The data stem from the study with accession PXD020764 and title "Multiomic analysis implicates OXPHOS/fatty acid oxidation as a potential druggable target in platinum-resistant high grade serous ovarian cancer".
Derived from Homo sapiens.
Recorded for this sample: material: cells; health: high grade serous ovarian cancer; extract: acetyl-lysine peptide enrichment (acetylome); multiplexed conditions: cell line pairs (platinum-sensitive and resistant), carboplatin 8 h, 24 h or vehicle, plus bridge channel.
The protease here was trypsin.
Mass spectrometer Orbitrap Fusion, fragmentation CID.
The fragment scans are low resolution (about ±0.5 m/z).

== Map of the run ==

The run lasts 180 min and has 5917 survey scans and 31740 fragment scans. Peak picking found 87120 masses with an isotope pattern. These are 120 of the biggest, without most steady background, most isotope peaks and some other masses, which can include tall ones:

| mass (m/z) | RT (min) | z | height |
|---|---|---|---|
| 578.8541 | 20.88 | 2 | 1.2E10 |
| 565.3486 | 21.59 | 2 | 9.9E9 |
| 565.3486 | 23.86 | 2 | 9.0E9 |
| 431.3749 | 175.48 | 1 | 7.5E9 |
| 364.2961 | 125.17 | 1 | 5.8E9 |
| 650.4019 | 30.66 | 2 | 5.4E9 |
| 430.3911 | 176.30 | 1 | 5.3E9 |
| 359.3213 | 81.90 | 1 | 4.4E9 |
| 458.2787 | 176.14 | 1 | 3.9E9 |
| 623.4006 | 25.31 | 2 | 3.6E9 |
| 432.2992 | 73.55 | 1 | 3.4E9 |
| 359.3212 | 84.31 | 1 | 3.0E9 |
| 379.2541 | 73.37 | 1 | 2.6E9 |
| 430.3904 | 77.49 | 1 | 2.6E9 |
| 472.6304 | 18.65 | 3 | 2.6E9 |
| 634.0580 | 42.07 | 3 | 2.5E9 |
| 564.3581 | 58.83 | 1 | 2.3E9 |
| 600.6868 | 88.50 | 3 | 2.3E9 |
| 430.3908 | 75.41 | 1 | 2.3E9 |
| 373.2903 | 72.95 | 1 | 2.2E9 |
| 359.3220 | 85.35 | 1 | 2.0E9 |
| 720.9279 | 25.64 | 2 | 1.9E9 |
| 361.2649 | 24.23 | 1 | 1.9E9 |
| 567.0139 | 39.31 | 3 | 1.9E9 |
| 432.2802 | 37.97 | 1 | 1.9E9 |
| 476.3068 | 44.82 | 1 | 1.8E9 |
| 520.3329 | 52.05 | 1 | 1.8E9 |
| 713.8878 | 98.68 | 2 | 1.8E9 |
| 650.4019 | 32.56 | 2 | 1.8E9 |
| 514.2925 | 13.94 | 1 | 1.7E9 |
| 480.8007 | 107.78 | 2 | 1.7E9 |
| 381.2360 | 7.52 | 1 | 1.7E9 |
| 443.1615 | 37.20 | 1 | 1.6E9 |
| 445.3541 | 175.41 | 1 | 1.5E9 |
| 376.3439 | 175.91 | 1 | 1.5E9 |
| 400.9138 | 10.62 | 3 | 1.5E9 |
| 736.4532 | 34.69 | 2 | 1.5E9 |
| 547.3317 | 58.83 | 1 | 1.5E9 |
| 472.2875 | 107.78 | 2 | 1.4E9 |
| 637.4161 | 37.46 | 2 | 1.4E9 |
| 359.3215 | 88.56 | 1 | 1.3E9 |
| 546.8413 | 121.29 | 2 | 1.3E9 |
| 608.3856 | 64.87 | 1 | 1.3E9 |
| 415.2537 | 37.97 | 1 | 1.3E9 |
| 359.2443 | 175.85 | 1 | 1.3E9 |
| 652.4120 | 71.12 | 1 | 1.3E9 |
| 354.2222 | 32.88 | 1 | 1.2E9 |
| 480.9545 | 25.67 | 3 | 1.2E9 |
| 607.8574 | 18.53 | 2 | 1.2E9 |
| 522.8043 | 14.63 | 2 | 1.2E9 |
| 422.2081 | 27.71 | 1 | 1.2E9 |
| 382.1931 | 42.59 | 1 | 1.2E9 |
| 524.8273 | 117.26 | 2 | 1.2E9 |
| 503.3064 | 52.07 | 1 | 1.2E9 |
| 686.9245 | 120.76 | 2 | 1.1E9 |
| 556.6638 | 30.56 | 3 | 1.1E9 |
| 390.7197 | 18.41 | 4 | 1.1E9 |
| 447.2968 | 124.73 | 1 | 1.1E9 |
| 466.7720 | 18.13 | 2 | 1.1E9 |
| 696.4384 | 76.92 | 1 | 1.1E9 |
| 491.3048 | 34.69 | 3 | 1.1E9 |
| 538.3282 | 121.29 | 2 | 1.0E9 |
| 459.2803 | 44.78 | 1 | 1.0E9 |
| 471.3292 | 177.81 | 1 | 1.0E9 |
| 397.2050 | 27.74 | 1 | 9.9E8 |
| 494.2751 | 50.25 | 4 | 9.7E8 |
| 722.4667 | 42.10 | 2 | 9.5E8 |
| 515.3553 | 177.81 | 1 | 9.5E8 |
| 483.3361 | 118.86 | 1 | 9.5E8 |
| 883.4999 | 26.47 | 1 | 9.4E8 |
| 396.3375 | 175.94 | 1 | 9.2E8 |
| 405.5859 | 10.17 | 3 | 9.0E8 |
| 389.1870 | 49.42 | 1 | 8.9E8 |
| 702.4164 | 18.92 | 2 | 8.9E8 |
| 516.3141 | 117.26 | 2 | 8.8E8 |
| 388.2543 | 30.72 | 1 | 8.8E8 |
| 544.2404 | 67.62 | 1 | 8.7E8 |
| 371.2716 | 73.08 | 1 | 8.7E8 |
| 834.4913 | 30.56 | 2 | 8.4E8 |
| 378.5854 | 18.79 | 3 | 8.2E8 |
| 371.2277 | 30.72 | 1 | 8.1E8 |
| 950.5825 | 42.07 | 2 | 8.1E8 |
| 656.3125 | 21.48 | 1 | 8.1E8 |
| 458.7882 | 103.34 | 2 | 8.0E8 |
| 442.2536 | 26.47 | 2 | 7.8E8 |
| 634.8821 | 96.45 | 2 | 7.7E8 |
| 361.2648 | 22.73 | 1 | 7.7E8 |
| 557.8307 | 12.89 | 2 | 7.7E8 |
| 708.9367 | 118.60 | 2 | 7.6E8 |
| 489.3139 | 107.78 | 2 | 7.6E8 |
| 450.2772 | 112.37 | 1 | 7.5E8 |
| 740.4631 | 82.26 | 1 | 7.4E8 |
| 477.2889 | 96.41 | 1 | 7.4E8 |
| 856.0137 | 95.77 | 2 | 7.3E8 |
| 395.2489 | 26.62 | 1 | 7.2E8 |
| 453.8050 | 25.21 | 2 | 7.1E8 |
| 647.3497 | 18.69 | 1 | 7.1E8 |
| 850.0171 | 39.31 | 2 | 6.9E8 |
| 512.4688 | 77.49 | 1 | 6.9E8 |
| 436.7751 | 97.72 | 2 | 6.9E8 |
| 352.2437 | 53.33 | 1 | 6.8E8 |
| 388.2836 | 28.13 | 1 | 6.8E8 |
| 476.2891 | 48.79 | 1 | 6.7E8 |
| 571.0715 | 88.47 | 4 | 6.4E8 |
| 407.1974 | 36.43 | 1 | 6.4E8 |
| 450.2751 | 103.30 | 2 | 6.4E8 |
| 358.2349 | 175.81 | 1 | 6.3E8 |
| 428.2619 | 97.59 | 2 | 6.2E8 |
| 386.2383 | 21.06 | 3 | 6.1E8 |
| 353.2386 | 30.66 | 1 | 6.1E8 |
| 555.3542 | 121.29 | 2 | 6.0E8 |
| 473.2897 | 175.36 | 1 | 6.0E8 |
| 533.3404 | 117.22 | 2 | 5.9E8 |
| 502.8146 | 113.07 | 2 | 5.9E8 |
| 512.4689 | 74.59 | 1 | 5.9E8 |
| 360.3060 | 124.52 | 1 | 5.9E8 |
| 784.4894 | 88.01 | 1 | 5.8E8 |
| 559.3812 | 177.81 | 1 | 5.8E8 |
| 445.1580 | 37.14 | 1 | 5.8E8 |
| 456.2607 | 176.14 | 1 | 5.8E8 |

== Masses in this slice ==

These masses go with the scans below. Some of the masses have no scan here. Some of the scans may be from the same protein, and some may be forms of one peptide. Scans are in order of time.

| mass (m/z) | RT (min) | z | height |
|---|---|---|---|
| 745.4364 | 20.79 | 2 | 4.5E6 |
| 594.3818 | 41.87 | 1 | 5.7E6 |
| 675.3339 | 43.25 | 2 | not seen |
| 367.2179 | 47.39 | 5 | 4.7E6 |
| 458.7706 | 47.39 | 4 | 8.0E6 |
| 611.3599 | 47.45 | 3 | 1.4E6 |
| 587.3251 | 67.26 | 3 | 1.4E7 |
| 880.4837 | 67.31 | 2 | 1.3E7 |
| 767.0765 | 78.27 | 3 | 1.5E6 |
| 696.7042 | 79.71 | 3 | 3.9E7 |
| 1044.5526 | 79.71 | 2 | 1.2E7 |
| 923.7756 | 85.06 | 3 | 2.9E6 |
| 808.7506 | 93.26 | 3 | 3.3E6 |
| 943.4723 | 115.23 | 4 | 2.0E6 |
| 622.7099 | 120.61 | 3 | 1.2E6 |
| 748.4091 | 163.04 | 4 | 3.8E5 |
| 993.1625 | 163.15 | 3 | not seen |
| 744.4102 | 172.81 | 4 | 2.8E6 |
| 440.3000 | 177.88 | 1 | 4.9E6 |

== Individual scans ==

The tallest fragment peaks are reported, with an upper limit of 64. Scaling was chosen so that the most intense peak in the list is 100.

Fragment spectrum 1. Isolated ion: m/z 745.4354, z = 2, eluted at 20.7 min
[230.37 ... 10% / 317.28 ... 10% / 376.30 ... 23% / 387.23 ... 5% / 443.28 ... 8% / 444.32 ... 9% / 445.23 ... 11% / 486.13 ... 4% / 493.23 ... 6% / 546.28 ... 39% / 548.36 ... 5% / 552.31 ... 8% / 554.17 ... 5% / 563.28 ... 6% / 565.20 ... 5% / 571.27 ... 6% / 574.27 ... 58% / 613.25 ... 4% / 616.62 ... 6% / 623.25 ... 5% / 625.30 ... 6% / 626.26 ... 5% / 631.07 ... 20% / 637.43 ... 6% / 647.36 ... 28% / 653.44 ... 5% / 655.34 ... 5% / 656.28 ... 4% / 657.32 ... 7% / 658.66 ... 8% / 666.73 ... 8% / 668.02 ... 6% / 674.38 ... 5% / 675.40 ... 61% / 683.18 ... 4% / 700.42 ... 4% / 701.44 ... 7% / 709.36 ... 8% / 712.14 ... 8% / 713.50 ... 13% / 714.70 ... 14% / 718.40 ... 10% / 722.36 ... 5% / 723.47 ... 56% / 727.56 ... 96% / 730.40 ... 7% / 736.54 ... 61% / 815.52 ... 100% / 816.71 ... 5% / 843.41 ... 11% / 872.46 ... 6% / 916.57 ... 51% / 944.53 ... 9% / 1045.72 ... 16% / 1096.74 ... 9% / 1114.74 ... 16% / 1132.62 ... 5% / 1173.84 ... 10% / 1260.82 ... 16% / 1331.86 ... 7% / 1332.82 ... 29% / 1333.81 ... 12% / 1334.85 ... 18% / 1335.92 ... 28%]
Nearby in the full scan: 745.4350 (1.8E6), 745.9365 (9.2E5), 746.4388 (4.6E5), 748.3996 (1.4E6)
Peak annotations:
  376.30 y1
  647.36 y3
  718.40 y4
  815.52 y5
  916.57 y6
  1045.72 y7
  1173.84 y8
  317.28 b1
  445.23 b2
  574.27 b3
  675.40 b4
  843.41 b6
  944.53 b7
  1114.74 b8
  700.42 y4-H2O
  701.44 y4-NH3
  657.32 b4-H2O
  546.28 a3 or y2
  736.54 p-H2O++
  816.71 y5 isotope
Putative peptide: (+229.16)-SQETPATK(+42.01)K(+229.16)
Est. probability: 0.99

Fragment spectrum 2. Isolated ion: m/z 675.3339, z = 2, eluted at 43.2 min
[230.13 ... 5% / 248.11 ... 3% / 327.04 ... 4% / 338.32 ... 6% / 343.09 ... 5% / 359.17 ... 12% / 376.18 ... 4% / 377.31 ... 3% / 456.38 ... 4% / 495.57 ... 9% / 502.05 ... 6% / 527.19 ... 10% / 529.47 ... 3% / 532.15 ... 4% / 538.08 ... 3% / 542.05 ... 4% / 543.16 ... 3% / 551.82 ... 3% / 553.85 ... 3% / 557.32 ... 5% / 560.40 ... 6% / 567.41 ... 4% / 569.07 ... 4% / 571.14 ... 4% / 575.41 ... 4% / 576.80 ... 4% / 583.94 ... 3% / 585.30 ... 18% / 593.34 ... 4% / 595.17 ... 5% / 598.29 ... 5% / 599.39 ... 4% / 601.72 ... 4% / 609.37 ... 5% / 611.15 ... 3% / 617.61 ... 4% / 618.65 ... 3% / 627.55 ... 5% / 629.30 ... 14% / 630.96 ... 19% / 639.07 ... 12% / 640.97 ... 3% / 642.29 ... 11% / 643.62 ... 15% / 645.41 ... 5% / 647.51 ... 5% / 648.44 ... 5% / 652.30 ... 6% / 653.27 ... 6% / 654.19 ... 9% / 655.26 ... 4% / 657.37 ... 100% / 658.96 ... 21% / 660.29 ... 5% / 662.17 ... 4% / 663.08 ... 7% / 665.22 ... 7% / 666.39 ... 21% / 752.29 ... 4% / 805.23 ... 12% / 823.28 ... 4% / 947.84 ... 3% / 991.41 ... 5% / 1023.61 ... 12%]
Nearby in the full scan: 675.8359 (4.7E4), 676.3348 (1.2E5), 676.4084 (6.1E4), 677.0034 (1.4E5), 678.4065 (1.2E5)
Peak annotations: no ion series assigned
Putative peptide: unidentified

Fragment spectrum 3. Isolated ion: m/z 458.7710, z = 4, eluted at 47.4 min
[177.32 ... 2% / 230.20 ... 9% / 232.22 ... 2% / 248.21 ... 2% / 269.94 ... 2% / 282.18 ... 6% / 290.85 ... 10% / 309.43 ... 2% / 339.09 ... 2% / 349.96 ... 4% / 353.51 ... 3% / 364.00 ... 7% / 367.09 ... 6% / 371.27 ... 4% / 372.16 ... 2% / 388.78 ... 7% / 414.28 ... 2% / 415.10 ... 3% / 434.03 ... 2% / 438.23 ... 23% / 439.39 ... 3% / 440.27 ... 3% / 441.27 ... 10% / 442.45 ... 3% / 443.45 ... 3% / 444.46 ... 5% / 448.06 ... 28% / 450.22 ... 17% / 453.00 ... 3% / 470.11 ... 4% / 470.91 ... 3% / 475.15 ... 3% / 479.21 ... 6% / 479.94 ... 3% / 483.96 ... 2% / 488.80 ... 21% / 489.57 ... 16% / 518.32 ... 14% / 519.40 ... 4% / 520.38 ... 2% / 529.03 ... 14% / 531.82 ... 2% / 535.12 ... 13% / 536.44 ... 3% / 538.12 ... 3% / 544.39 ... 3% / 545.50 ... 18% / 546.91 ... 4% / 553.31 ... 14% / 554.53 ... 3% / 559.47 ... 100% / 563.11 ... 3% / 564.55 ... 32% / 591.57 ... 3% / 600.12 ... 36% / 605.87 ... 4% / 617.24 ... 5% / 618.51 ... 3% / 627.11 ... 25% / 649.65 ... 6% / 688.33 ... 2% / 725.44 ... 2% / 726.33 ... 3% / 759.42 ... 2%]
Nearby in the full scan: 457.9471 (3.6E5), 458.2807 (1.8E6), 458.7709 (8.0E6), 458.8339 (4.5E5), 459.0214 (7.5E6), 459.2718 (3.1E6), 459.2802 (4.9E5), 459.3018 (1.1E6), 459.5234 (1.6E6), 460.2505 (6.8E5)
Peak annotations:
  232.22 y2
  535.12 y4
  438.23 y8++
  488.80 y9++
  545.50 y10++
  627.11 y11++
  290.85 b3++
  529.03 b7++
  564.55 b8++
  600.12 b9++
  518.32 y4-NH3
  519.40 y4-NH3 isotope
Putative peptide: (+229.16)-HGRYLTVAAVFRGR
Est. probability: 0.99

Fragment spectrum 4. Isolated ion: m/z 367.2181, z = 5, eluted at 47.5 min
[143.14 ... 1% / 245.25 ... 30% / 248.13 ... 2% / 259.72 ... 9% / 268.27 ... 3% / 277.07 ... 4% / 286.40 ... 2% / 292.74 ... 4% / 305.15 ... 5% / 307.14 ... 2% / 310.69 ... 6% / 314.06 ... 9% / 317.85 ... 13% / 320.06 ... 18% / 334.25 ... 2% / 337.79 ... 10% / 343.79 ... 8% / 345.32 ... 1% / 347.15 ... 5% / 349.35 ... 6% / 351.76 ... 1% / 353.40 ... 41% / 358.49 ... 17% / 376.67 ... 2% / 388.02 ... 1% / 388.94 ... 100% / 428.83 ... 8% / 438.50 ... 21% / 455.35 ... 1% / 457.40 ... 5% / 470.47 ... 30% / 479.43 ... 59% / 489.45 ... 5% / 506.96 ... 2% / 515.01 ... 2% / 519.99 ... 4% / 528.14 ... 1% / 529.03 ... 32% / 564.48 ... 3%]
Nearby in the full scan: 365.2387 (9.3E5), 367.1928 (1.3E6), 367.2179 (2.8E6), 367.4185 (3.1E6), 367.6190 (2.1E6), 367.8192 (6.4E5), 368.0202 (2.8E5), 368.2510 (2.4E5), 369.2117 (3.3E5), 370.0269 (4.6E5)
Same neutral mass as scan 3, in a different charge state and at about the same time. The peaks in common include scan 3's b7++, b8++ and y8++.
Peak annotations:
  268.27 y4++
  317.85 y5++
  388.94 y7++
  259.72 y7+++
  438.50 y8++
  470.47 y12+++
  428.83 b5++
  479.43 b6++
  529.03 b7++
  564.48 b8++
Putative peptide: (+229.16)-HGRYLTVAAVFRGR
Est. probability: 0.99

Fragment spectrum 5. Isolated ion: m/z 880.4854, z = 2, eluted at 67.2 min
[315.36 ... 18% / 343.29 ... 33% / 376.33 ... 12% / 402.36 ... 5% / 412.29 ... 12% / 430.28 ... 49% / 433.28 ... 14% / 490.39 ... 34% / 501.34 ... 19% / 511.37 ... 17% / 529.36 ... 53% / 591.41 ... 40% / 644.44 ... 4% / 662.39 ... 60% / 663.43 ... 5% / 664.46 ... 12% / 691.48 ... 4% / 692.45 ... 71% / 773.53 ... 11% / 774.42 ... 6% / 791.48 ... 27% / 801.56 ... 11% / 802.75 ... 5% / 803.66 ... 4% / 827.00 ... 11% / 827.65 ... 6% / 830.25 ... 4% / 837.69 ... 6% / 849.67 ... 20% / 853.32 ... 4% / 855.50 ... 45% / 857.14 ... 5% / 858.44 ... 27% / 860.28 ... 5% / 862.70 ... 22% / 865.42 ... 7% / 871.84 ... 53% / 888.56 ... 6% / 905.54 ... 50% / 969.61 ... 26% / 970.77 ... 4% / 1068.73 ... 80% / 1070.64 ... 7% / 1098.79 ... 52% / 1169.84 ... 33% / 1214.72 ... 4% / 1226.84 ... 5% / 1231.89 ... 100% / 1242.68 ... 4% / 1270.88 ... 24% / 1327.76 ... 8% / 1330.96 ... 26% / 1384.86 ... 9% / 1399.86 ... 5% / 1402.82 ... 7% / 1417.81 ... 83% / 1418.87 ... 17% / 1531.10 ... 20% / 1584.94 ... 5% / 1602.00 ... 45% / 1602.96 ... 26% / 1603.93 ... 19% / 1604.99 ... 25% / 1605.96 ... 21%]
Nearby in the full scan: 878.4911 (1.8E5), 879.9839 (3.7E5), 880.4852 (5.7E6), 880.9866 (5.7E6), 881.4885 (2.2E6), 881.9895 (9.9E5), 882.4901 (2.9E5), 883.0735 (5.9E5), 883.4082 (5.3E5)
Peak annotations:
  376.33 y1
  433.28 y2
  490.39 y3
  591.41 y4
  662.39 y5
  791.48 y6
  905.54 y7
  1068.73 y8
  1231.89 y9
  1417.81 y11
  343.29 b1
  430.28 b2
  529.36 b3
  692.45 b4
  855.50 b5
  969.61 b6
  1098.79 b7
  1169.84 b8
  1270.88 b9
  1327.76 b10
  1384.86 b11
  644.44 y5-H2O
  773.53 y6-H2O
  888.56 y7-NH3
  1214.72 y9-NH3
  1399.86 y11-H2O
  412.29 b2-H2O
  511.37 b3-H2O
  315.36 a1
  402.36 a2
  501.34 a3
  664.46 a4
  827.65 a5
  1070.64 a7
  1242.68 a9
  871.84 p-H2O++
  663.43 y5 isotope
  970.77 b6 isotope
  1418.87 y11 isotope
Putative peptide: (+229.16)-ISVYYNEATGGK(+229.16)
Est. probability: 0.99

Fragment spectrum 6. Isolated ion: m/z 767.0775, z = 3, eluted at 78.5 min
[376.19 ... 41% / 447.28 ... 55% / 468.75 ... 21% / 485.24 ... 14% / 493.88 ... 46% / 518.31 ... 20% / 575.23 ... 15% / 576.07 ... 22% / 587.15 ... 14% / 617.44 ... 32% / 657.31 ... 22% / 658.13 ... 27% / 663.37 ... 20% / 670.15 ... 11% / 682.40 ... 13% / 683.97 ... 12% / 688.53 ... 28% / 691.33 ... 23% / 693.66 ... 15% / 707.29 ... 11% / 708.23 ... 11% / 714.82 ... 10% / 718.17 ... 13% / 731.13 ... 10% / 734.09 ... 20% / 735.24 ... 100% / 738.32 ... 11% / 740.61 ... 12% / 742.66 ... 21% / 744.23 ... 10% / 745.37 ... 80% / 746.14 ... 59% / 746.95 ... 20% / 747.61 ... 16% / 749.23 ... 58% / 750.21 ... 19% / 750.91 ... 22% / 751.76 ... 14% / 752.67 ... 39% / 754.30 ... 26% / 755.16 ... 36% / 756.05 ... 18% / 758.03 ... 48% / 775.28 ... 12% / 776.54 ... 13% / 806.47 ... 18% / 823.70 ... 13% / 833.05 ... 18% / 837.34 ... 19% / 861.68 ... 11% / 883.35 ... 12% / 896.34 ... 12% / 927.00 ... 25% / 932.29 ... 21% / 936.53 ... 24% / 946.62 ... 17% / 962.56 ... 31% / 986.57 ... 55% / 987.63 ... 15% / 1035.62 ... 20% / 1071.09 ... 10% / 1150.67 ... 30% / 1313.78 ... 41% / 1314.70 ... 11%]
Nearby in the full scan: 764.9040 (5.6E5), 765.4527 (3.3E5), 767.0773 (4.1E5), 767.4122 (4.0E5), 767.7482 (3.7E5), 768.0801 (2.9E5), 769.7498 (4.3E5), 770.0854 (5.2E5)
Peak annotations:
  376.19 y1
  447.28 y2
  617.44 y3
  688.53 y4
  986.57 y7
  493.88 y7++
  682.40 y10++
  837.34 b7
  936.53 b8
  1035.62 b9
  518.31 b9++
  1150.67 b10
  576.07 b10++
  1313.78 b11
  657.31 b11++
  806.47 b14++
  927.00 b16++
  962.56 b17++
  833.05 b15-H2O++
  987.63 y7 isotope
  1314.70 b11 isotope
Putative peptide: (+229.16)-AGFSGGMVVDYPNSAK(+42.01)AK(+229.16)
Est. probability: 0.99

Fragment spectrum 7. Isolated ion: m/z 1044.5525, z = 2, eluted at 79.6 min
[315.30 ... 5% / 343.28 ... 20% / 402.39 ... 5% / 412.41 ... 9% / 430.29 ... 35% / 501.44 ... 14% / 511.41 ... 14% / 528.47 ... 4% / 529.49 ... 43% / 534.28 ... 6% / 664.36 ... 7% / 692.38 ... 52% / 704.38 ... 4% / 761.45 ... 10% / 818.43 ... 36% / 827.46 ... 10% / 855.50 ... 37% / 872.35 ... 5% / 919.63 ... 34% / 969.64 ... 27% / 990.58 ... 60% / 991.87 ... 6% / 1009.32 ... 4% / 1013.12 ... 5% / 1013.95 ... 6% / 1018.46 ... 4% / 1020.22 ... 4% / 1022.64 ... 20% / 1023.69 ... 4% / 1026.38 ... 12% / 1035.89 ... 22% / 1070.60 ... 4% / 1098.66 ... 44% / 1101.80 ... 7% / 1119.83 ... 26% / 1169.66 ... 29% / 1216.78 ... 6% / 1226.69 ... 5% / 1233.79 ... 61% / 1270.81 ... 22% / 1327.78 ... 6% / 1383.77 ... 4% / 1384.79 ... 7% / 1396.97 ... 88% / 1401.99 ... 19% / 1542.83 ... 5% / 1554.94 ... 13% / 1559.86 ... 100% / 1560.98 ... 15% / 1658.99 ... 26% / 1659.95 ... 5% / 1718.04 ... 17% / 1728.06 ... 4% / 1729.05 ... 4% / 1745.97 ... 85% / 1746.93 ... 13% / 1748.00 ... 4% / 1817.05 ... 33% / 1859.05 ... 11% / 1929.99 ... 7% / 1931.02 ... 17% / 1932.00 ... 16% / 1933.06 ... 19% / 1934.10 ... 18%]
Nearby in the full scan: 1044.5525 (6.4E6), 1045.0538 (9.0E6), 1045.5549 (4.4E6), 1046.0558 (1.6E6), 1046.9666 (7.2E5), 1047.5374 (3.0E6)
Compared with scan 5, the neutral mass is about 328.13 Da heavier. The peaks in common include scan 5's b4, b5, b6, b7, b8, b9, b10 and b11. Moved by the same mass: that scan's y1 to 704.38 (y5 here), y2 to 761.45 (y6 here), y3 to 818.43 (y7 here), y4 to 919.63 (y8 here), y5 to 990.58 (y9 here).
Peak annotations:
  534.28 y4
  704.38 y5
  761.45 y6
  818.43 y7
  919.63 y8
  990.58 y9
  1119.83 y10
  1233.79 y11
  1396.97 y12
  1559.86 y13
  1658.99 y14
  1745.97 y15
  343.28 b1
  430.29 b2
  529.49 b3
  692.38 b4
  855.50 b5
  969.64 b6
  1098.66 b7
  1169.66 b8
  1270.81 b9
  1327.78 b10
  1384.79 b11
  1554.94 b12
  1718.04 b13
  1817.05 b14
  1101.80 y10-H2O
  1216.78 y11-NH3
  1542.83 y13-NH3
  1728.06 y15-H2O
  412.41 b2-H2O
  511.41 b3-H2O
  315.30 a1
  402.39 a2
  501.44 a3
  827.46 a5
  1070.60 a7
  1035.89 p-H2O++
  1560.98 y13 isotope
  1659.95 y14 isotope
  1746.93 y15 isotope
Putative peptide: (+229.16)-ISVYYNEATGGK(+42.01)YVPR
Est. probability: 0.99

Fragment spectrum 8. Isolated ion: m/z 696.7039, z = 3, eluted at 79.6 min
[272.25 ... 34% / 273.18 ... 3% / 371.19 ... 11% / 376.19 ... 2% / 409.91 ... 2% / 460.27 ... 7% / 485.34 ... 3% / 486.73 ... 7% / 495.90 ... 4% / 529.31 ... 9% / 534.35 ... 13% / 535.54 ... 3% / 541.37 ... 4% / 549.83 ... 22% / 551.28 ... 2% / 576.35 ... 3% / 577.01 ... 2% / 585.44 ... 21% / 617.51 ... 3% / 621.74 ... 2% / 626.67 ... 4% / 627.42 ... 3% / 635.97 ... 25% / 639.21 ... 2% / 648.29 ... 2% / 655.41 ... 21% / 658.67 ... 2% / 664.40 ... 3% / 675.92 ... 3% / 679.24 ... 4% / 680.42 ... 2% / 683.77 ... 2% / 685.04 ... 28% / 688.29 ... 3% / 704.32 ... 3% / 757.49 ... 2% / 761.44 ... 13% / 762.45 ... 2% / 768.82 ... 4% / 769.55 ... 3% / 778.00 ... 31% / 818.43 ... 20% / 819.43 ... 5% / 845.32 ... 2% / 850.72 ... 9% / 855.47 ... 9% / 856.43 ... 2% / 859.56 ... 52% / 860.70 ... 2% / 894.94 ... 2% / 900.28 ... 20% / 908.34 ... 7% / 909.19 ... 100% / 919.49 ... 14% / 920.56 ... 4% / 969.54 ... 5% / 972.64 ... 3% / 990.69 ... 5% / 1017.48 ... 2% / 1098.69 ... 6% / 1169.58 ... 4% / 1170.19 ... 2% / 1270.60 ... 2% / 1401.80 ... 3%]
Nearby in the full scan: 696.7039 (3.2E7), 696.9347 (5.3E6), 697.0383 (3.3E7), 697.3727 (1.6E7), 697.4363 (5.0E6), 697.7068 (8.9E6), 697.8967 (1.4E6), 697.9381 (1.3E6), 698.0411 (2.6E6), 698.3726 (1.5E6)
Same neutral mass as scan 7, in a different charge state and at about the same time. Recurring here: that scan's b8, b9, y4, y5, y6, y7, y8 and y9.
Peak annotations:
  272.25 y2
  371.19 y3
  534.35 y4
  704.32 y5
  761.44 y6
  818.43 y7
  919.49 y8
  460.27 y8++
  990.69 y9
  495.90 y9++
  617.51 y11++
  529.31 b3
  855.47 b5
  969.54 b6
  1098.69 b7
  549.83 b7++
  1169.58 b8
  585.44 b8++
  1270.60 b9
  635.97 b9++
  778.00 b12++
  859.56 b13++
  909.19 b14++
  486.73 y9-H2O++
  551.28 y10-H2O++
  576.35 b8-H2O++
  655.41 b10-H2O++
  850.72 b13-H2O++
  900.28 b14-H2O++ or b14-NH3++
  535.54 y4 isotope
  762.45 y6 isotope
  819.43 y7 isotope
  856.43 b5 isotope
  920.56 y8 isotope
Putative peptide: (+229.16)-ISVYYNEATGGK(+42.01)YVPR
Est. probability: 0.99

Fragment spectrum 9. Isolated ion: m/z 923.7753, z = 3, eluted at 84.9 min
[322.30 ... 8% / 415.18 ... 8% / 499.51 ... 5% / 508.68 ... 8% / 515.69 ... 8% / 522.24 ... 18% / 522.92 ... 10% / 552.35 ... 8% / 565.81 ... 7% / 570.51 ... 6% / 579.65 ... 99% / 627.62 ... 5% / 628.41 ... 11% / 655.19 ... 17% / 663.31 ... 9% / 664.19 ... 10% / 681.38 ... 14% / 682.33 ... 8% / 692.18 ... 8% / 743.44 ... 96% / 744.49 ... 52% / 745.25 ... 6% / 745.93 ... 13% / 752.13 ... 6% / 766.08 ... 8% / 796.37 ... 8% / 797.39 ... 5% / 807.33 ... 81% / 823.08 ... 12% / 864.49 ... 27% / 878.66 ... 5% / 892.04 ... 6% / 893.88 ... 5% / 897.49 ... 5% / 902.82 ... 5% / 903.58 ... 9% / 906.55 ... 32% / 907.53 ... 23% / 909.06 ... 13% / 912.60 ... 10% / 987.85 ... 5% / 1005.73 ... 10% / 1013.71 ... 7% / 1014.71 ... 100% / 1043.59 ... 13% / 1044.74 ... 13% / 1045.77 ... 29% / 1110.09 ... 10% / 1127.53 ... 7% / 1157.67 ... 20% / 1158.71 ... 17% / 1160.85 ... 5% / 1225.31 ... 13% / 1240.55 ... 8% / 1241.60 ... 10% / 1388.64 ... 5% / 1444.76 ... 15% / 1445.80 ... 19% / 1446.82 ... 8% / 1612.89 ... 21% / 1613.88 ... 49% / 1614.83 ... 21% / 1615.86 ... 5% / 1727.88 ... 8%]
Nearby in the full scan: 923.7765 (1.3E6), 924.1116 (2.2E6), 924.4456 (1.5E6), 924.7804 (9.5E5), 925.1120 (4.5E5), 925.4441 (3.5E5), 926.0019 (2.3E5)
Peak annotations:
  322.30 y2
  552.35 y4
  681.38 y5
  796.37 y6
  1240.55 y9
  1444.76 y11
  1612.89 y13
  807.33 y13++
  628.41 b4
  743.44 b5
  906.55 b6
  1043.59 b7
  522.24 b7++
  1157.67 b8
  579.65 b8++
  692.18 b11++
  902.82 b14++
  987.85 b15++
  878.66 a6
  663.31 y5-H2O or b10++
  682.33 y5 isotope
  744.49 b5 isotope
  797.39 y6 isotope
  907.53 b6 isotope
  1158.71 b8 isotope
Putative peptide: (+229.16)-LTALDYHNPAGFNC(+57.02)K(+42.01)DETEFR
Est. probability: 0.99

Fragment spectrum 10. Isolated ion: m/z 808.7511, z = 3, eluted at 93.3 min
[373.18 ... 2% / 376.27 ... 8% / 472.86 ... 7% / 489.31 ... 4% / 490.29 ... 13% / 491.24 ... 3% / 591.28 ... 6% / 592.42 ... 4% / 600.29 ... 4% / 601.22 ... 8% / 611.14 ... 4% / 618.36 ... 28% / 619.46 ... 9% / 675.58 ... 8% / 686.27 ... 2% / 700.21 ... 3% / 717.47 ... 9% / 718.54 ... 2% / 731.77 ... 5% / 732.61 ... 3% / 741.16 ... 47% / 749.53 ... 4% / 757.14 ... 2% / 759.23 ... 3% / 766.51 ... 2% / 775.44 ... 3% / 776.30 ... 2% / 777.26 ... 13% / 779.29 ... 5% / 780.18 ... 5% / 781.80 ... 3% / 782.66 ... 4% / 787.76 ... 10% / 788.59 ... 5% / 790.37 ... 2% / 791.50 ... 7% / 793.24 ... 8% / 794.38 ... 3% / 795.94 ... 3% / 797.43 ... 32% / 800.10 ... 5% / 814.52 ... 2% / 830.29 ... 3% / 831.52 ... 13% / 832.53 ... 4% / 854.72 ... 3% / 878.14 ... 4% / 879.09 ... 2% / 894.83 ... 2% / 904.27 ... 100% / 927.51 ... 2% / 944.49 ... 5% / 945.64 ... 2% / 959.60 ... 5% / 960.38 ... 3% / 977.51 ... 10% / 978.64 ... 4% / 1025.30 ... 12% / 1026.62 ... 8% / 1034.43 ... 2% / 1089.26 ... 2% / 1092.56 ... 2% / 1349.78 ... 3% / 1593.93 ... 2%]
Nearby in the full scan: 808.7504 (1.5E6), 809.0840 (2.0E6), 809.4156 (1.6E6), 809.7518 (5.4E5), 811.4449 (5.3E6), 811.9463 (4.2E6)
Peak annotations:
  376.27 y1
  490.29 y2
  618.36 y3
  717.47 y4
  831.52 y5
  944.49 y6
  472.86 y6++
  749.53 b4
  977.51 b6
  489.31 b6++
  1092.56 b7
  741.16 b10++
  797.43 b11++
  904.27 b13++
  1025.30 b15++
  601.22 y3-NH3
  814.52 y5-NH3
  927.51 y6-NH3
  491.24 y2 isotope
  619.46 y3 isotope
  718.54 y4 isotope
  832.53 y5 isotope
  945.64 y6 isotope
  978.64 b6 isotope
Putative peptide: (+229.16)-MSMK(+42.01)EVDEQMLNVQNK(+229.16)
Est. probability: 0.99

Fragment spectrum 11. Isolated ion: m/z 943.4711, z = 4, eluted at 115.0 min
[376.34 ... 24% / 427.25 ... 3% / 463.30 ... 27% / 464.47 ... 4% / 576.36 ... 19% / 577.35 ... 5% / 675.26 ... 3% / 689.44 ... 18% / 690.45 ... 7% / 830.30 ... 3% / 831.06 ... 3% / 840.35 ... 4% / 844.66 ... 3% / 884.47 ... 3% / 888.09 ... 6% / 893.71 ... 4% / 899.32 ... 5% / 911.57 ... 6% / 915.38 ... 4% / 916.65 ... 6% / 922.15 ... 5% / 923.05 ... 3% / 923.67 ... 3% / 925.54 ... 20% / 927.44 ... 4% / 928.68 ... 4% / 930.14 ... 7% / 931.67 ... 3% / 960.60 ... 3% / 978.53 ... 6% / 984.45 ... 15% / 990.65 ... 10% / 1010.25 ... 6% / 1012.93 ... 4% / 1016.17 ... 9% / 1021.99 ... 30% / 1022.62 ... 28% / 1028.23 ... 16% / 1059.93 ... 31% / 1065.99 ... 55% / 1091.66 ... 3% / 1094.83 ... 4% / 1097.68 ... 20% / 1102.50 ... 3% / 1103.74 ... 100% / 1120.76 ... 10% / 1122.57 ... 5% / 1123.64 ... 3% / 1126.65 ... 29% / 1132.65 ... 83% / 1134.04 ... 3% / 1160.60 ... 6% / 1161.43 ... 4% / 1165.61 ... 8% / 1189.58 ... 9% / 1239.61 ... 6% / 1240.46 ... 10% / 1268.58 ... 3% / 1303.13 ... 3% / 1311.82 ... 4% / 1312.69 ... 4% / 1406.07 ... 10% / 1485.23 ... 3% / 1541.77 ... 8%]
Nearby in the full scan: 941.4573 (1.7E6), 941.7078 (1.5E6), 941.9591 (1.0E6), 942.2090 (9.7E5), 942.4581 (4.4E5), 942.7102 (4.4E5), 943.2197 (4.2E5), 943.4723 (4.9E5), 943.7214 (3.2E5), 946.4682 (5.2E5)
Peak annotations:
  376.34 y1
  463.30 y2
  576.36 y3
  689.44 y4
  960.60 y7
  1091.66 y8
  1122.57 y21++
  1103.74 b17++
  1160.60 b19++
  1239.61 b21++
  1311.82 b23++
  1406.07 b25++
  464.47 y2 isotope
  577.35 y3 isotope
  690.45 y4 isotope
Putative peptide: (+229.16)-EAESC(+57.02)DC(+57.02)LQGFQLTHSLGGGTGSGMGTLLISK(+229.16) picked at isotope +1
Est. probability: 0.85
Also possible: other, probability 0.15

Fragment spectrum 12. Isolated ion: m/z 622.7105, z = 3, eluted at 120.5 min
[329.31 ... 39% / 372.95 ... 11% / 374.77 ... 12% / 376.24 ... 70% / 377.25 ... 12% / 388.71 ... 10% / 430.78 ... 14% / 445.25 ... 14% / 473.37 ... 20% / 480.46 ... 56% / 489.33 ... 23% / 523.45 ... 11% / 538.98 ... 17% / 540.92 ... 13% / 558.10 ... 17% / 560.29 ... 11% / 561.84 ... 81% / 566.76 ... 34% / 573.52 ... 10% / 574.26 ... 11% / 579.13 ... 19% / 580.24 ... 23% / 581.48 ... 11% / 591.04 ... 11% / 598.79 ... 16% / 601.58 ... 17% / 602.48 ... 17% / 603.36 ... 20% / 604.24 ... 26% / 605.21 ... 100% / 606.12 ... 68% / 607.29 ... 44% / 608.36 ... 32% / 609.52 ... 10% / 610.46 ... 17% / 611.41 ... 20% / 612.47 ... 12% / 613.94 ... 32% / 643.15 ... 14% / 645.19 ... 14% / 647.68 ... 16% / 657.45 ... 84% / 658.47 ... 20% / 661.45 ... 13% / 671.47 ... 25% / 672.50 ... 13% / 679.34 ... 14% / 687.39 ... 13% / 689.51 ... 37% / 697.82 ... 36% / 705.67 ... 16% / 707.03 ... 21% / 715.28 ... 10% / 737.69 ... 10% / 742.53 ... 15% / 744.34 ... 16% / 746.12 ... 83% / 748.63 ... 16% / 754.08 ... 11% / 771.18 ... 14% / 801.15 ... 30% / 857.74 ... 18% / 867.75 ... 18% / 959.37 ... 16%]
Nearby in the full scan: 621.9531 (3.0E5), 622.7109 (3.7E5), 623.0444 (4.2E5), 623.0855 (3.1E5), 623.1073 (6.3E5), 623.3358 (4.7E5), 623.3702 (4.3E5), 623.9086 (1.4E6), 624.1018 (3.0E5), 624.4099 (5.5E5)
Peak annotations:
  376.24 y1
  489.33 y2
  657.45 y4
  329.31 y4++
  744.34 y5
  430.78 b6++
  480.46 b7++
  561.84 b8++
  605.21 b9++
  689.51 b11++
  746.12 b12++
  560.29 y3 or y8++
  377.25 y1 isotope
  658.47 y4 isotope
Putative peptide: (+229.16)-GLAFELVYSPAIK(+229.16)
Est. probability: 0.99

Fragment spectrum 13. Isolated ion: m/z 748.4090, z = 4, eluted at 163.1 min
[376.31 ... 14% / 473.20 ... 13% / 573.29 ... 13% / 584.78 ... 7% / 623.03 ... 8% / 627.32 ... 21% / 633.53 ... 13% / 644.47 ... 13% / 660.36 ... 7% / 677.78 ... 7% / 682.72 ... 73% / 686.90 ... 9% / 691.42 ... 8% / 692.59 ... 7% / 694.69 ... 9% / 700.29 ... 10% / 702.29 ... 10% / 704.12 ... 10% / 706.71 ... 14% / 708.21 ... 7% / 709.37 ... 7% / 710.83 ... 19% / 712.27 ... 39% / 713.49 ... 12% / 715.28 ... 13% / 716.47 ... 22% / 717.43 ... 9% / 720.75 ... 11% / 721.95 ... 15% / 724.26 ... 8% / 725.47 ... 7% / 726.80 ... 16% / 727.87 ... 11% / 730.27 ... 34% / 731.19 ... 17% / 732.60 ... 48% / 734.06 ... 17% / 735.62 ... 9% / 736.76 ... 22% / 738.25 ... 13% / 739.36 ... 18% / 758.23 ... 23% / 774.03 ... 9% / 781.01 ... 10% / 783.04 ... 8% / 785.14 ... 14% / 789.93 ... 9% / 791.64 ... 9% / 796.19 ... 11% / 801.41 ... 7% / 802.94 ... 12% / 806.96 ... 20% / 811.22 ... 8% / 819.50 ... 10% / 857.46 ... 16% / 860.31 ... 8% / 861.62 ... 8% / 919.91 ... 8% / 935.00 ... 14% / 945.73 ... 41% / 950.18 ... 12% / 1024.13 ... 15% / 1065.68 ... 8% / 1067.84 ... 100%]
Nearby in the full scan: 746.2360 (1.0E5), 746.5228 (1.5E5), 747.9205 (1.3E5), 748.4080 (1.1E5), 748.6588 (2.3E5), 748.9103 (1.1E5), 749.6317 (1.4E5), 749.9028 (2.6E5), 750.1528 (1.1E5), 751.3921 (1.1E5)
Peak annotations:
  573.29 y5
  644.47 y6
  945.73 y16++
  1067.84 y18++
  712.27 y18+++
  627.32 b4
  758.23 b5
  857.46 b6
  677.78 b10++
  802.94 b12++
  584.78 b13+++
  950.18 b14++
  682.72 b15+++
Putative peptide: (+229.16)-LAVNMVPFPRLHFFM(+15.99)PGFAPLTSR
Est. probability: 0.99

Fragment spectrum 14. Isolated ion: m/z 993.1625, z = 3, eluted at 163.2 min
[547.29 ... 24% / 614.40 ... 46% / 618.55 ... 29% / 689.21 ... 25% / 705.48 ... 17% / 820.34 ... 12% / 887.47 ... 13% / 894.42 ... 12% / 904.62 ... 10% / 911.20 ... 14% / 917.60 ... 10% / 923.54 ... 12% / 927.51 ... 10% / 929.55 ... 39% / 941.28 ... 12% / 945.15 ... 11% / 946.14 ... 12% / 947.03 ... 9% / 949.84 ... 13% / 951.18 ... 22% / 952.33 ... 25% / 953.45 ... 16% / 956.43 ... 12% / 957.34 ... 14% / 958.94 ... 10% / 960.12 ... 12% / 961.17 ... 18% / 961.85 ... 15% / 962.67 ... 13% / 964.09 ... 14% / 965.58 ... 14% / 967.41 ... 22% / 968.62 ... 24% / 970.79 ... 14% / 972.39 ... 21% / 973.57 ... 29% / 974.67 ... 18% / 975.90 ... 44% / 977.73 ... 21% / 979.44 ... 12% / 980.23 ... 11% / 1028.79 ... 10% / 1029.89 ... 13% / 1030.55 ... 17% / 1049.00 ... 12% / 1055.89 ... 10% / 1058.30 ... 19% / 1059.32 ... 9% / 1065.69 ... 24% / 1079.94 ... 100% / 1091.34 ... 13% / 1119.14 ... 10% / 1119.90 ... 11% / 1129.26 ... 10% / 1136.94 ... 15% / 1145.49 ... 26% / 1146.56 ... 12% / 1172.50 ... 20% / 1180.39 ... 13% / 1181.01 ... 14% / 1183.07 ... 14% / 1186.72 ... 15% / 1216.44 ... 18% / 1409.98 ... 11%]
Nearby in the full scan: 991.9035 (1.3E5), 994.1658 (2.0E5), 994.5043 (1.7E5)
Peak annotations:
  547.29 y4
  689.21 y6
  820.34 y7
  951.18 y8
  614.40 b4
  1409.98 b11
  957.34 b15++
  1079.94 b17++
  1216.44 b20++
Putative peptide: (+229.16)-ALTVPELTQQVFDAK(+42.01)NMMAAC(+57.02)DPR
Est. probability: 0.90

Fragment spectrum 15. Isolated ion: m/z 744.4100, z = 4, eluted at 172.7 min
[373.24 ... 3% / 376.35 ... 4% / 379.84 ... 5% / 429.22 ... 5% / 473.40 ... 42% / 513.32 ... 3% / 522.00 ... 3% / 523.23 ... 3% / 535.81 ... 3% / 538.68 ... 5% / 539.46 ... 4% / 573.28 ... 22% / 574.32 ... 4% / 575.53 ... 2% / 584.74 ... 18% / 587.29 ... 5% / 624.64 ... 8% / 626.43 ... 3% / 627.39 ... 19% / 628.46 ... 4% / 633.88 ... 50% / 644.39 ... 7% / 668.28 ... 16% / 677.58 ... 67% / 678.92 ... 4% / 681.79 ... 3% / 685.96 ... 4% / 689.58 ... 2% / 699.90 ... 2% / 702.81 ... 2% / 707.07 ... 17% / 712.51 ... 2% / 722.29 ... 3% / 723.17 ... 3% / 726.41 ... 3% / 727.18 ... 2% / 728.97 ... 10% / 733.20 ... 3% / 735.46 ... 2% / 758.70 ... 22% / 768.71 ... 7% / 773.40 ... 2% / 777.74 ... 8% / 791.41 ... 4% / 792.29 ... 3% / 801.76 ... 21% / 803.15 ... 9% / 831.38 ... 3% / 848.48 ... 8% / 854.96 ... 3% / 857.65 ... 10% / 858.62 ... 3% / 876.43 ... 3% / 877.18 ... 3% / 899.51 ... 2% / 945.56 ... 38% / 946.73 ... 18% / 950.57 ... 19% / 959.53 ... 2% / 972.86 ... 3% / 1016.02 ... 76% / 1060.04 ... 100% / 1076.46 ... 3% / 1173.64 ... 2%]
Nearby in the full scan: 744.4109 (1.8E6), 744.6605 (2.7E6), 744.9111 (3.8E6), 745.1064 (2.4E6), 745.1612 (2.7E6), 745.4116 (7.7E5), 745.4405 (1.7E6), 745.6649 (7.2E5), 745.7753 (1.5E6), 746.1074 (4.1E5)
Relative to scan 13, the neutral mass is about 16.00 Da lighter. Shared peaks include scan 13's b4, b6, b12++, b13+++, y5 and y6. Moved by the same mass, divided by the ion's charge: scan 13's y18++ to 1060.04, y18+++ to 707.07.
Peak annotations:
  573.28 y5
  644.39 y6
  791.41 y7
  848.48 y8
  945.56 y9
  473.40 y9++
  685.96 y12++
  1060.04 y18++
  707.07 y18+++
  513.32 b3
  627.39 b4
  857.65 b6
  803.15 b12++
  584.74 b13+++
  633.88 b14+++
  1016.02 b15++
  728.97 b17+++
  626.43 y6-H2O
  773.40 y7-H2O
  574.32 y5 isotope
  628.46 b4 isotope
  858.62 b6 isotope
  946.73 y9 isotope
Putative peptide: (+229.16)-LAVNMVPFPRLHFFMPGFAPLTSR
Est. probability: 0.99

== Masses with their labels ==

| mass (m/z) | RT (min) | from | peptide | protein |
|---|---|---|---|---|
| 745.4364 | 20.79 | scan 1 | (+229.16)-SQETPATK(+42.01)K(+229.16) | SNRPA |
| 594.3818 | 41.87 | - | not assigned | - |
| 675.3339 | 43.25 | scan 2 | not assigned | - |
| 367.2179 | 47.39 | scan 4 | (+229.16)-HGRYLTVAAVFRGR | TUBB (or a close relative) |
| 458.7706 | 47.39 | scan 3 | (+229.16)-HGRYLTVAAVFRGR | TUBB (or a close relative) |
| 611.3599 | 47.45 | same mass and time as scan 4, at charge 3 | (+229.16)-HGRYLTVAAVFRGR | TUBB (or a close relative) |
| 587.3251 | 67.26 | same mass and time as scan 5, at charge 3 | (+229.16)-ISVYYNEATGGK(+229.16) | TUBB |
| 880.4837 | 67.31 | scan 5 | (+229.16)-ISVYYNEATGGK(+229.16) | TUBB |
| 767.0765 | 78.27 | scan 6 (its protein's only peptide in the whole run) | (+229.16)-AGFSGGMVVDYPNSAK(+42.01)AK(+229.16) | BUD23 (rests on one peptide) |
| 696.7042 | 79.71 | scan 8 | (+229.16)-ISVYYNEATGGK(+42.01)YVPR | TUBB |
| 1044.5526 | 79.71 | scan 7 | (+229.16)-ISVYYNEATGGK(+42.01)YVPR | TUBB |
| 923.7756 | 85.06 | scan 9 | (+229.16)-LTALDYHNPAGFNC(+57.02)K(+42.01)DETEFR | RTRAF |
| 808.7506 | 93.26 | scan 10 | (+229.16)-MSMK(+42.01)EVDEQMLNVQNK(+229.16) | TUBB (or a close relative) |
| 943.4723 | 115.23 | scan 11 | (+229.16)-EAESC(+57.02)DC(+57.02)LQGFQLTHSLGGGTGSGMGTLLISK(+229.16) picked at isotope +1 | TUBB (or a close relative) |
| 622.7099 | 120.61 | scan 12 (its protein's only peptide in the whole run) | (+229.16)-GLAFELVYSPAIK(+229.16) | RPP30 (rests on one peptide) |
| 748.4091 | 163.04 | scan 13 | (+229.16)-LAVNMVPFPRLHFFM(+15.99)PGFAPLTSR | TUBB (or a close relative) |
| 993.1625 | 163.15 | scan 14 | (+229.16)-ALTVPELTQQVFDAK(+42.01)NMMAAC(+57.02)DPR | TUBB |
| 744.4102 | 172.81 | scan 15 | (+229.16)-LAVNMVPFPRLHFFMPGFAPLTSR | TUBB (or a close relative) |
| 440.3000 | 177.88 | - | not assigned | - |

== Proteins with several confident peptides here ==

- Scans 3, 4, 5, 7, 8, 10, 11, 13, 14 and 15: 7 peptides of Tubulin beta chain (TUBB, P07437). These scans cover residues 47-62, 123-154, 253-276 and 283-336 of its 444 residues. 4 of the peptides could also come from a close relative.